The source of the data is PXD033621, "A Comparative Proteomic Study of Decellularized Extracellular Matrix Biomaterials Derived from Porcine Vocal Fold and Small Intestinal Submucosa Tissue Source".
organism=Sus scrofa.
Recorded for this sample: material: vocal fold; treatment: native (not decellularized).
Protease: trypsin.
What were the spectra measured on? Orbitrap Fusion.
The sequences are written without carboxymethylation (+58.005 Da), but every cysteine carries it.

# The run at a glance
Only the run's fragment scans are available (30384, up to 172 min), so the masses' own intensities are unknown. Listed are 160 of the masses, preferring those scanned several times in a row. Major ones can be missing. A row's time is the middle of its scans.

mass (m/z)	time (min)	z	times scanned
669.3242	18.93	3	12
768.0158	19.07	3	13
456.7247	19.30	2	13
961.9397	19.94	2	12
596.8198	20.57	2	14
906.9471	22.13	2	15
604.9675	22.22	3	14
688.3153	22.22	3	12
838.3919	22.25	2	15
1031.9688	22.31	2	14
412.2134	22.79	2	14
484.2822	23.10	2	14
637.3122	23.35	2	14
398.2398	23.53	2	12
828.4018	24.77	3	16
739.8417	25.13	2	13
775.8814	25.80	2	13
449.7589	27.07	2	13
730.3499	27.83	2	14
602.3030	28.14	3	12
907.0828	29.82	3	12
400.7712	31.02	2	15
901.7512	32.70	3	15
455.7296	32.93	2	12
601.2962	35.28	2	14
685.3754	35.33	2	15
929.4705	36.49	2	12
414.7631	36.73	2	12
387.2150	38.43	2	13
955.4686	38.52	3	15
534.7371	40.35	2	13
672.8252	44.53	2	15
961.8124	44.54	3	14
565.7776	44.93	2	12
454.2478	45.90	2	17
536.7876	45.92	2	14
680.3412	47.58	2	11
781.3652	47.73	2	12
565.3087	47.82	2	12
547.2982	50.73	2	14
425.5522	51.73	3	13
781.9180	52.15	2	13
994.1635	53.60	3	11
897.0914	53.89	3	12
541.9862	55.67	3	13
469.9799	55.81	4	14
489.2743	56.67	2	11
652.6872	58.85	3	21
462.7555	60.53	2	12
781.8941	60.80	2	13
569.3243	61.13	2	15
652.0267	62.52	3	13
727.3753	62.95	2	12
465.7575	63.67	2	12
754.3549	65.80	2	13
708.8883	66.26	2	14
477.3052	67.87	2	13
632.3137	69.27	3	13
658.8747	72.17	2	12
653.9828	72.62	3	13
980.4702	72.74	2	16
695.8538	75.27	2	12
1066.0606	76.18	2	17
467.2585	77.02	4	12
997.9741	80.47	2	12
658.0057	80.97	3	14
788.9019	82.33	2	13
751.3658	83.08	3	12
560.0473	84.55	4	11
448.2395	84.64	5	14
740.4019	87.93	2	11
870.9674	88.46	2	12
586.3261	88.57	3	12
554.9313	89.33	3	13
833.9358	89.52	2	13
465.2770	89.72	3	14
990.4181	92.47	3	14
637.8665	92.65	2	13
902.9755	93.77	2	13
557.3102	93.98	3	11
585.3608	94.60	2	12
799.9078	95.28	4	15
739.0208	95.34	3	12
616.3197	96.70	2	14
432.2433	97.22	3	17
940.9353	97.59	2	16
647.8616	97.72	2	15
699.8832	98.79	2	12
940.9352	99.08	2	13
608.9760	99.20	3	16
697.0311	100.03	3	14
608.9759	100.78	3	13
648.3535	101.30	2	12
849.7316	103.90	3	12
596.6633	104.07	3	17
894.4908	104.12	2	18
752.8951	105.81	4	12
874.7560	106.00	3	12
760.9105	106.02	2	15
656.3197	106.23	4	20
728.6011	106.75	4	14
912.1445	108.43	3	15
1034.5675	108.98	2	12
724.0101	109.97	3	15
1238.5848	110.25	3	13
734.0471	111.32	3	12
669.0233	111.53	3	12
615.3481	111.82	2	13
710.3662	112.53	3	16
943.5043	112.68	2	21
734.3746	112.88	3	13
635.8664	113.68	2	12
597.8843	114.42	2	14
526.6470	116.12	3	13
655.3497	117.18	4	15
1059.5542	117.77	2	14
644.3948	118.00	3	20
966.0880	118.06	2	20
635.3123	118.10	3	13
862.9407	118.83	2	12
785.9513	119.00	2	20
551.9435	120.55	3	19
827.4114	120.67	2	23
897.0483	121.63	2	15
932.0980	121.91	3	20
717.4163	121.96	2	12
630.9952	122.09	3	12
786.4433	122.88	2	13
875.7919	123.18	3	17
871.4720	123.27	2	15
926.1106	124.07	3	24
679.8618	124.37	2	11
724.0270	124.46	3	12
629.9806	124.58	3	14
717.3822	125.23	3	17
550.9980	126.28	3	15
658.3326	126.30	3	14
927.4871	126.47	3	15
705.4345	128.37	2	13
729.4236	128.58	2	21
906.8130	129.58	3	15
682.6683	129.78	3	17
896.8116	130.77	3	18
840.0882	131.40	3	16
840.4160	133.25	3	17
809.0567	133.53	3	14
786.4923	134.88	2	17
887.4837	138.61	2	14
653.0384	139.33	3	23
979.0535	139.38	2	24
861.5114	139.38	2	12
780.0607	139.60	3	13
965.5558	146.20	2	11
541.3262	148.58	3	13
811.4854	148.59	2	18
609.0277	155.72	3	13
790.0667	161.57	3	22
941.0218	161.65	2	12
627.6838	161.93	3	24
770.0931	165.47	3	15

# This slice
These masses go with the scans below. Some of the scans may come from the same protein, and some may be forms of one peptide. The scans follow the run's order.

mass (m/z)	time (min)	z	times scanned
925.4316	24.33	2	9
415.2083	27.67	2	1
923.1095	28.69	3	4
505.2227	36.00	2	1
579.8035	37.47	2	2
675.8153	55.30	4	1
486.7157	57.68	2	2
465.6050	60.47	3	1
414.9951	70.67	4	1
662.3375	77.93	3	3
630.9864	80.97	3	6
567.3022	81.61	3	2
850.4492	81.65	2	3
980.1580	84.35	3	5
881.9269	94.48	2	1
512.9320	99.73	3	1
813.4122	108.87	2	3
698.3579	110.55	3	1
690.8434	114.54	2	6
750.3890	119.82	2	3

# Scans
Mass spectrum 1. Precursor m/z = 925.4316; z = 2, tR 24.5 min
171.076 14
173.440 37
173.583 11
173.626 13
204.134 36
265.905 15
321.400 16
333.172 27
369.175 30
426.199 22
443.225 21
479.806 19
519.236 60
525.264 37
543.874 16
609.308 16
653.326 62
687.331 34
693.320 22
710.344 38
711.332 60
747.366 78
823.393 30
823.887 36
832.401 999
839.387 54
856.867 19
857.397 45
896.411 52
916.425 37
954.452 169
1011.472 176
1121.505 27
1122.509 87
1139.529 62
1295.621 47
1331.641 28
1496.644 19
Putative peptide: no confident match

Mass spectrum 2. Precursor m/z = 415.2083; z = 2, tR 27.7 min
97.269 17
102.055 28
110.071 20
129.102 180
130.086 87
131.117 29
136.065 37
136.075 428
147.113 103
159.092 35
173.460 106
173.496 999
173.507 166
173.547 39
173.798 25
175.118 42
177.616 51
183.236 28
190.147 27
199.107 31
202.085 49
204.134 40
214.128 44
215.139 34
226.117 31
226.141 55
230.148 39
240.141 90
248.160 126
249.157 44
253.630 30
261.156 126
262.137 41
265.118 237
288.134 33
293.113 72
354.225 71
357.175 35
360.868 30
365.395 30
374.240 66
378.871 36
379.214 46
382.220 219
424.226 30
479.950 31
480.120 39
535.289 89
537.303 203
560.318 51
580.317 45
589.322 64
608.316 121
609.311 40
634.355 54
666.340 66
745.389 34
Putative peptide: YEYLGGK
P(correct): 0.99
Fragment annotation: 136.075 imm Y, 265.118 a2, 537.303 y5, 129.102 y1-H2O, 261.156 y3, 147.113 y1, 130.086 y1-NH3, 293.113 b2, 374.240 y4, 666.340 y6, 204.134 y2, 102.055 imm E

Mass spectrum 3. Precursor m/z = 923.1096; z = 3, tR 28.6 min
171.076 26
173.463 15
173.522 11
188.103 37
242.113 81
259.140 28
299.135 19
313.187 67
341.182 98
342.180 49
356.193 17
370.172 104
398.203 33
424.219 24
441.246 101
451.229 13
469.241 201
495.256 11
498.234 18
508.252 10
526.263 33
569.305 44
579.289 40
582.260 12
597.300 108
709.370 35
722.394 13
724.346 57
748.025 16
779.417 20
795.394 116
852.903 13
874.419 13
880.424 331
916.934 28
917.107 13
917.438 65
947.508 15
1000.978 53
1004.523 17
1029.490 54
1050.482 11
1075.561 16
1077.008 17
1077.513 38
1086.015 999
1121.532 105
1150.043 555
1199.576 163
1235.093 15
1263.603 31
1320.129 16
Putative peptide: no confident match

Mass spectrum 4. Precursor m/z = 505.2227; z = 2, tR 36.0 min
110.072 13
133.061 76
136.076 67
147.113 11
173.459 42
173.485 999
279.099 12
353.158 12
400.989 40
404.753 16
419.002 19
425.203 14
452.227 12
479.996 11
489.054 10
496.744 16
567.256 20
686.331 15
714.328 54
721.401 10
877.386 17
Putative peptide: SGAHVDFYN
P(correct): 0.99
Fragment annotation: 133.061 y1, 136.076 imm Y, 714.328 b7, 567.256 b6, 877.386 b8, 686.331 a7, 110.072 imm H, 353.158 b4, 452.227 b5, 279.099 y2-NH3

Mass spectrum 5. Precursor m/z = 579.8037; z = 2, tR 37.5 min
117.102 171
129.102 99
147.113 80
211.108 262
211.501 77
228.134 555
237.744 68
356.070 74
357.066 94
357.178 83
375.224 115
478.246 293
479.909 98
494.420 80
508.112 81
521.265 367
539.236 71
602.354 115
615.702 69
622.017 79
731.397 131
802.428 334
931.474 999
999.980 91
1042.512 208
Putative peptide: VQEAENLLDK
P(correct): 0.99
Fragment annotation: 931.474 y8, 228.134 b2, 521.265 y9-H2O^2, 802.428 y7, 211.108 b2-NH3, 1042.512 y9-NH3, 731.397 y6, 602.354 y5, 375.224 y3, 129.102 y1-H2O, 357.178 b3, 147.113 y1, 539.236 b5-H2O

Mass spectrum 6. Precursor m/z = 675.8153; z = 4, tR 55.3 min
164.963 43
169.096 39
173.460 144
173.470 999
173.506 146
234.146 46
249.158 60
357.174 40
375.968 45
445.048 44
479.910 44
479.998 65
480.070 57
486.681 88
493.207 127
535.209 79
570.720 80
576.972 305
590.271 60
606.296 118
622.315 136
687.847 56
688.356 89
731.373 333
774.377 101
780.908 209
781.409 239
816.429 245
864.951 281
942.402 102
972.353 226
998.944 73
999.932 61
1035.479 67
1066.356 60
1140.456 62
Putative peptide: KHWDDCEPAVSTRPSDIVIGQCK
P(correct): 0.90
Fragment annotation: 731.373 y13^2, 576.972 y16^3, 864.951 y16^2, 816.429 y15^2, 781.409 y14^2+i, 972.353 b7, 780.908 y14^2, 493.207 y4, 606.296 y5, 486.681 b7^2, 570.720 b9^2, 535.209 b8^2, 1140.456 b9, 687.847 y12^2, 169.096 int(PA)

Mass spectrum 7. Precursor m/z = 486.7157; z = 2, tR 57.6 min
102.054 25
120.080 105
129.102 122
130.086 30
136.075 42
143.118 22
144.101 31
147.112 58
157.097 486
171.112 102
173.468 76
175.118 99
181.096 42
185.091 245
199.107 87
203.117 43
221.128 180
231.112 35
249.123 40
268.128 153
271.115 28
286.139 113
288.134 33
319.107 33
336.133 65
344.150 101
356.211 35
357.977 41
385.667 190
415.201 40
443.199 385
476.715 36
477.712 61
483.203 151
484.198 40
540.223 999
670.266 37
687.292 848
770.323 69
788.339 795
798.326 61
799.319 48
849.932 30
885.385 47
Putative peptide: SPTFGFCR
P(correct): 0.99
Fragment annotation: 540.223 y4, 687.292 y5, 788.339 y6, 157.097 a2, 443.199 y7^2, 185.091 b2, 385.667 y6-H2O^2, 221.128 int(TF-CO), 268.128 b3-H2O, 483.203 y3, 286.139 b3, 120.080 imm F, 171.112 int(PT-CO), 344.150 y5^2, 175.118 y1, 199.107 int(PT), 770.323 y6-H2O, 336.133 y2, 477.712 p-H2O^2, 885.385 y7, 181.096 int(PT-H2O), 249.123 int(TF), 415.201 b4-H2O, 670.266 y5-NH3, 231.112 int(TF-H2O), 319.107 y2-NH3

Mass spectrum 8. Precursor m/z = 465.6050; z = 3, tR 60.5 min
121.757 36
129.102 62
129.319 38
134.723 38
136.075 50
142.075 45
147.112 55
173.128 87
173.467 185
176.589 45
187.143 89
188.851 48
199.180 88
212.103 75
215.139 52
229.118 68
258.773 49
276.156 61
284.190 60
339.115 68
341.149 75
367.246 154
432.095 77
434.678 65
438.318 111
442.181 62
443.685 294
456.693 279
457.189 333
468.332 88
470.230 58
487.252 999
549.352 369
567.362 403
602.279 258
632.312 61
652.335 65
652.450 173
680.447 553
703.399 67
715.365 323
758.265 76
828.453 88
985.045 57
Putative peptide: RPLVTLLDPNEK
P(correct): 0.99
Fragment annotation: 487.252 y4, 680.447 b6, 567.362 b5, 549.352 b5-H2O, 715.365 y6, 602.279 y5, 652.450 a6, 367.246 b3, 187.143 int(TL-CO), 828.453 y7, 212.103 int(PN), 229.118 int(LD), 129.102 y1-H2O, 276.156 y2, 470.230 y4-NH3, 147.112 y1, 215.139 int(TL)

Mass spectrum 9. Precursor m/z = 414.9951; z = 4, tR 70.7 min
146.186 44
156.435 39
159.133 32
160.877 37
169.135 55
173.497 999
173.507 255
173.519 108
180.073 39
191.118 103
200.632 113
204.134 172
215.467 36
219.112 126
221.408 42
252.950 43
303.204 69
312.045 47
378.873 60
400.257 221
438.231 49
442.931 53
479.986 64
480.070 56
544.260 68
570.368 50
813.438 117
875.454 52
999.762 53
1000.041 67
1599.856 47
Putative peptide: FALPTAHHVLGLPVGK
P(correct): 0.90
Fragment annotation: 400.257 y4, 204.134 y2, 219.112 b2, 200.632 y4^2, 191.118 a2, 303.204 y3, 544.260 int(PTAHH), 875.454 b8, 438.231 b8^2

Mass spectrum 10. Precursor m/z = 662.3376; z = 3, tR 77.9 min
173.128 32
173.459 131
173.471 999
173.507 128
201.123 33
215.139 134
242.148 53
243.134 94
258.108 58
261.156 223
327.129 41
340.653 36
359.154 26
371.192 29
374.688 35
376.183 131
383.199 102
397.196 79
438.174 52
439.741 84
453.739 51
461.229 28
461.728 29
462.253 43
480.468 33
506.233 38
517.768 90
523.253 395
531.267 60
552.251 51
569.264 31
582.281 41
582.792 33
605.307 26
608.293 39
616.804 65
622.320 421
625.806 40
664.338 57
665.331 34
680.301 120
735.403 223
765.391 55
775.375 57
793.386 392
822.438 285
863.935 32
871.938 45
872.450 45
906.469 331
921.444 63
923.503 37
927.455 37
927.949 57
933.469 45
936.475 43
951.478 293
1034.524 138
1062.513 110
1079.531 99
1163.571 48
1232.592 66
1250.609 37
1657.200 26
Putative peptide: LEGDHQLLQESLVFDNK
P(correct): 0.99
Fragment annotation: 622.320 y5, 523.253 y4, 793.386 b7, 906.469 b8, 951.478 y8, 822.438 y7, 261.156 y2, 735.403 y6, 1034.524 b9, 215.139 a2, 376.183 y3, 680.301 b6, 1062.513 y9-NH3, 1079.531 y9, 243.134 b2, 517.768 b9^2, 397.196 b7^2, 1232.592 b11-H2O, 616.804 b11-H2O^2, 531.267 y9-H2O^2, 258.108 int(QE), 775.375 b7-H2O, 927.949 y16-NH3^2, 765.391 a7, 242.148 int(QL), 438.174 int(GDHQ), 453.739 b8^2, 1163.571 b10, 933.469 y8-H2O, 871.938 y15^2, 625.806 b11^2, 927.455 y16-H2O^2, 1250.609 b11, 340.653 b6^2, 201.123 int(SL), 173.128 int(SL-CO), 371.192 int(LQE), 359.154 y3-NH3

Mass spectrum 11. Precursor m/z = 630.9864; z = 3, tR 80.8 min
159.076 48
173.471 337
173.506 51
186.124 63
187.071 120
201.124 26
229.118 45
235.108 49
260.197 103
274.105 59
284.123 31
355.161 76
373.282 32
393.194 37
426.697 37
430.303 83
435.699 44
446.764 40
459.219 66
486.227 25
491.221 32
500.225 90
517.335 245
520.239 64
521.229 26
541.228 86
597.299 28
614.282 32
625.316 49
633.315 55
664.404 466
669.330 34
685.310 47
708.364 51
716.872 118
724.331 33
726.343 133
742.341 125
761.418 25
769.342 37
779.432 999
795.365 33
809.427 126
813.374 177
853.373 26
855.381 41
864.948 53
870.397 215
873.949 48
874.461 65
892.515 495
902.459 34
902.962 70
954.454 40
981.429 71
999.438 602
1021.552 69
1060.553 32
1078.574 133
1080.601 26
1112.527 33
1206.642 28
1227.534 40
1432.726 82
Putative peptide: SGEGKPEGAGELDFSGLLK
P(correct): 0.99
Fragment annotation: 779.432 y7, 999.438 b11, 892.515 y8, 664.404 y6, 517.335 y5, 870.397 b10, 813.374 b9, 1078.574 y10, 809.427 y16^2, 742.341 b8, 187.071 int(GE), 716.872 y14^2, 260.197 y2, 500.225 b11^2, 541.228 int(PEGAGE), 430.303 y4, 1432.726 y14, 355.161 int(PEGA), 981.429 b11-H2O, 902.962 y18^2+i, 1021.552 y9, 459.219 b5, 186.124 int(GK), 274.105 b3, 864.948 y17-H2O^2, 708.364 y14-NH3^2, 235.108 int(FS), 625.316 p-NH3^3, 159.076 int(GE-CO), 873.949 y17^2, 685.310 b7, 229.118 int(LD), 435.699 b10^2, 1227.534 b13, 446.764 y8^2, 426.697 b10-H2O^2, 902.459 y18^2, 795.365 b9-H2O, 1112.527 b12, 724.331 b8-H2O, 491.221 b11-H2O^2, 1060.553 y10-H2O, 614.282 b13^2, 373.282 y3, 284.123 int(PEG), 1206.642 y12, 853.373 b10-NH3, 201.124 int(LD-CO), 761.418 y7-H2O

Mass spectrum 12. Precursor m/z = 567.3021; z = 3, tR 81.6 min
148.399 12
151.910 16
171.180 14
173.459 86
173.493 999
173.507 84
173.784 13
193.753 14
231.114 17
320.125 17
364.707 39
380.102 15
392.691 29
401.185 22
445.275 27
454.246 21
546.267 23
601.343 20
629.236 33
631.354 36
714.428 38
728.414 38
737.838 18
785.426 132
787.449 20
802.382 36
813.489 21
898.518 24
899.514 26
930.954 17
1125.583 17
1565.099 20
Putative peptide: QFAAQANAIGPWIQGK
P(correct): 0.90
Fragment annotation: 785.426 y7, 364.707 y6^2, 728.414 y6, 802.382 b8, 631.354 y5, 445.275 y4, 899.514 y8+i, 898.518 y8, 546.267 b5, 401.185 b4-NH3

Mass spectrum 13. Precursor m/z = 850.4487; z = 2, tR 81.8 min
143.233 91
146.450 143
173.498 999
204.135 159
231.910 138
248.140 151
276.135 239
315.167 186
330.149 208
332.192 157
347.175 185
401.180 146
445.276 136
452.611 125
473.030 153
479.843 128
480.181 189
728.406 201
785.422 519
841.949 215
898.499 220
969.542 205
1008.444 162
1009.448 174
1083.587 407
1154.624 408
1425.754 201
The same neutral mass as scan 12, at another charge and at about the same time. The peaks in common include that scan's y4, y6, y7 and y8.
Putative peptide: QFAAQANAIGPWIQGK
P(correct): 0.99
Fragment annotation: 785.422 y7, 1154.624 y11, 1083.587 y10, 276.135 b2, 898.499 y8, 841.949 p-NH3^2, 330.149 b3-NH3, 969.542 y9, 728.406 y6, 315.167 y3-NH3, 347.175 b3, 204.135 y2, 332.192 y3, 248.140 a2, 401.180 b4-NH3, 445.276 y4

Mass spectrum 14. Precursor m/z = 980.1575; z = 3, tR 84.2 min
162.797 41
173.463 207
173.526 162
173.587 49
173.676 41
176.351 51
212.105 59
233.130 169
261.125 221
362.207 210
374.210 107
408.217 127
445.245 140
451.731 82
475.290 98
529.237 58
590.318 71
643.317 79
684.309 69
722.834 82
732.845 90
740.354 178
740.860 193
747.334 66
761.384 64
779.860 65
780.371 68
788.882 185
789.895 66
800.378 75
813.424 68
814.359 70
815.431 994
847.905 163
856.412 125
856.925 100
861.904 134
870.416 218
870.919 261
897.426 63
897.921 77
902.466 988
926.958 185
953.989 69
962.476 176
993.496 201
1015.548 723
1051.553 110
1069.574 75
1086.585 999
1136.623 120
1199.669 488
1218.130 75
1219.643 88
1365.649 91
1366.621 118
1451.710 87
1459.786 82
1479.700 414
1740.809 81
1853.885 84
Putative peptide: ICQTYGLRPSSTNPYIALSPQDINTK
P(correct): 0.99
Fragment annotation: 1086.585 y10, 815.431 y7, 902.466 y8, 1015.548 y9, 1199.669 y11, 1479.700 b13, 870.919 b15^2+i, 261.125 int(PY), 870.416 b15^2, 362.207 y3, 993.496 b8, 740.860 b13^2+i, 788.882 b14^2, 926.958 b16^2, 740.354 b13^2, 962.476 b17^2, 233.130 int(PY-CO), 445.245 int(PYIA), 861.904 b15-NH3^2, 408.217 y7^2, 1136.623 y21^2, 1051.553 y19^2, 374.210 int(PYI), 475.290 y4, 1365.649 b12, 1451.710 a13, 1459.786 y13, 451.731 y8^2, 1218.130 y22^2, 1069.574 y10-NH3, 590.318 y5, 780.371 b14-NH3^2, 212.105 int(NP)

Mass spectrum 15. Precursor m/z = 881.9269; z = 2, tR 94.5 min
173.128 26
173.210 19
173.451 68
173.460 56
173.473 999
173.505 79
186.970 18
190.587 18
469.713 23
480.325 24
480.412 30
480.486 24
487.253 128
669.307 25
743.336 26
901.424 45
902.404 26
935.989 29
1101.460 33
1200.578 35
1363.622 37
Putative peptide: SIAQYWLGCPVPDQK
P(correct): 0.90
Fragment annotation: 487.253 y4, 901.424 y8, 1363.622 y11, 1200.578 y10, 173.128 a2

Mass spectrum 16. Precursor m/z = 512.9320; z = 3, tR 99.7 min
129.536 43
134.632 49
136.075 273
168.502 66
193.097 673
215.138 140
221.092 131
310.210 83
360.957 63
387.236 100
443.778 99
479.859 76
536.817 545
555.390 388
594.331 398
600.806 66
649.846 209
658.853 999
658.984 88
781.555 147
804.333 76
Putative peptide: GYEDWLLSEIRR
P(correct): 0.90
Fragment annotation: 658.853 y10^2, 193.097 a2, 536.817 y8^2, 594.331 y9^2, 136.075 imm Y, 649.846 y10-H2O^2, 221.092 b2, 387.236 y6^2, 443.778 y7^2

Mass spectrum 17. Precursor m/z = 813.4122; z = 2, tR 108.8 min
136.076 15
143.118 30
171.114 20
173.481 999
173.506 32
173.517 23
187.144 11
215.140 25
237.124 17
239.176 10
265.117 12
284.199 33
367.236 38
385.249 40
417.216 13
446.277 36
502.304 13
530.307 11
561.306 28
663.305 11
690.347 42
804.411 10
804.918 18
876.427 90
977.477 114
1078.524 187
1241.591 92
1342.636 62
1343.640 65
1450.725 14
Putative peptide: GLLTYTTWEDALSR
P(correct): 0.99
Fragment annotation: 1078.524 y9, 977.477 y8, 1241.591 y10, 876.427 y7, 1343.640 y11+i, 1342.636 y11, 690.347 y6, 385.249 b4, 367.236 b4-H2O, 446.277 y4, 284.199 b3, 143.118 a2, 561.306 y5, 215.140 int(LT), 171.114 b2, 804.918 p-H2O^2+i, 136.076 imm Y, 530.307 b5-H2O, 187.144 int(LT-CO), 663.305 y11-NH3^2, 804.411 p-H2O^2

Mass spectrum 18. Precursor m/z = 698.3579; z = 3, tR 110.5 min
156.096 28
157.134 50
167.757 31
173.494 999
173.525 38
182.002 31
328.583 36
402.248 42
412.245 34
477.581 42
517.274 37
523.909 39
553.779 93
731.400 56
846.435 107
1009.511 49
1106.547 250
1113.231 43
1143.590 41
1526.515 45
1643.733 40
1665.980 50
Putative peptide: ALSEIAGMTLPYDTLDQVR
P(correct): 0.90
Fragment annotation: 1106.547 y9, 846.435 y7, 553.779 y9^2, 731.400 y6, 157.134 a2, 1009.511 y8, 402.248 y3, 517.274 y4

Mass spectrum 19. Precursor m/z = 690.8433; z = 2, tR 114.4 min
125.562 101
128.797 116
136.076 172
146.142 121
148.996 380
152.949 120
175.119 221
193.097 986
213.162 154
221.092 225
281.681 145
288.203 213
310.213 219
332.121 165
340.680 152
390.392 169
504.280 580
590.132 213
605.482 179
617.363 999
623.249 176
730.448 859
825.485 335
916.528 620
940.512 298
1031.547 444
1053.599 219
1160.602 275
Putative peptide: GYEDWLLSEIR
P(correct): 0.99
Fragment annotation: 617.363 y5, 193.097 a2, 730.448 y6, 916.528 y7, 504.280 y4, 1031.547 y8, 1160.602 y9, 221.092 b2, 175.119 y1, 288.203 y2, 136.076 imm Y, 332.121 b3-H2O

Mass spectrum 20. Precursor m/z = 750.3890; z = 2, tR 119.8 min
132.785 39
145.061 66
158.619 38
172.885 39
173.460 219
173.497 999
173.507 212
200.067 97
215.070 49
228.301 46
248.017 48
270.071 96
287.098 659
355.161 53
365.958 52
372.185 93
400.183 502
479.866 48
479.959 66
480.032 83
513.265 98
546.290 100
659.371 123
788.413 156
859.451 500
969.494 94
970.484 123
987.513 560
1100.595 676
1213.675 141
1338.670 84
Putative peptide: not identified

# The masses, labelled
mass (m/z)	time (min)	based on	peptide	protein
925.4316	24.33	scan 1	no label	-
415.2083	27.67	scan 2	YEYLGGK	PLG
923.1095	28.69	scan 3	no label	-
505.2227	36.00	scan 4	SGAHVDFYN	SPR
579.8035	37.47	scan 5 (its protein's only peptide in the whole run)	VQEAENLLDK	BPIFA2 (rests on one peptide)
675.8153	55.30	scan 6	KHWDDCEPAVSTRPSDIVIGQCK	Histidine-rich glycoprotein (A0A8D1ISJ5)
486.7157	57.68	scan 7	SPTFGFCR	Histidine-rich glycoprotein (A0A8D1ISJ5)
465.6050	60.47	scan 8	RPLVTLLDPNEK	cytochrome-b5 reductase (A0A8D0WV32)
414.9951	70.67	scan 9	FALPTAHHVLGLPVGK	cytochrome-b5 reductase (A0A8D0WV32)
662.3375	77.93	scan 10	LEGDHQLLQESLVFDNK	Alpha-actinin-3 (A0A4X1TK61)
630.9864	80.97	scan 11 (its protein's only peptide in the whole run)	SGEGKPEGAGELDFSGLLK	Myosin binding protein C2 (A0A8D1BQB9) (rests on one peptide)
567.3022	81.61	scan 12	QFAAQANAIGPWIQGK	Alpha-actinin-3 (A0A4X1TK61)
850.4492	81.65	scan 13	QFAAQANAIGPWIQGK	Alpha-actinin-3 (A0A4X1TK61)
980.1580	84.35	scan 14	ICQTYGLRPSSTNPYIALSPQDINTK	Alpha-actinin-3 (A0A4X1TK61)
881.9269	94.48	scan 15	SIAQYWLGCPVPDQK	VTN
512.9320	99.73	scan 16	GYEDWLLSEIRR	Alpha-actinin-3 (A0A4X1TK61)
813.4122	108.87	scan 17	GLLTYTTWEDALSR	NDUFS1
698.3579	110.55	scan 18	ALSEIAGMTLPYDTLDQVR	NDUFS1
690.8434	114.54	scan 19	GYEDWLLSEIR	Alpha-actinin-3 (A0A4X1TK61)
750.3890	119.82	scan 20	no label	-

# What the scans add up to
- Scans 6 and 7: 2 peptides of Histidine-rich glycoprotein (A0A8D1ISJ5). These scans cover residues 87-109 and 212-219 of its 561 residues.
- Scans 8 and 9: 2 peptides of cytochrome-b5 reductase (A0A8D0WV32). These scans cover residues 217-228 and 248-263 of its 487 residues.
- Scans 10, 12, 13, 14, 16 and 19: 5 peptides of Alpha-actinin-3 (A0A4X1TK61). These scans cover residues 392-403, 593-618, 649-664 and 703-719 of its 902 residues.
- Scans 17 and 18: 2 peptides of NADH-ubiquinone oxidoreductase 75 kDa subunit, mitochondrial (NDUFS1, A0A8D1AAL8). These scans cover residues 334-347 and 647-665 of its 749 residues.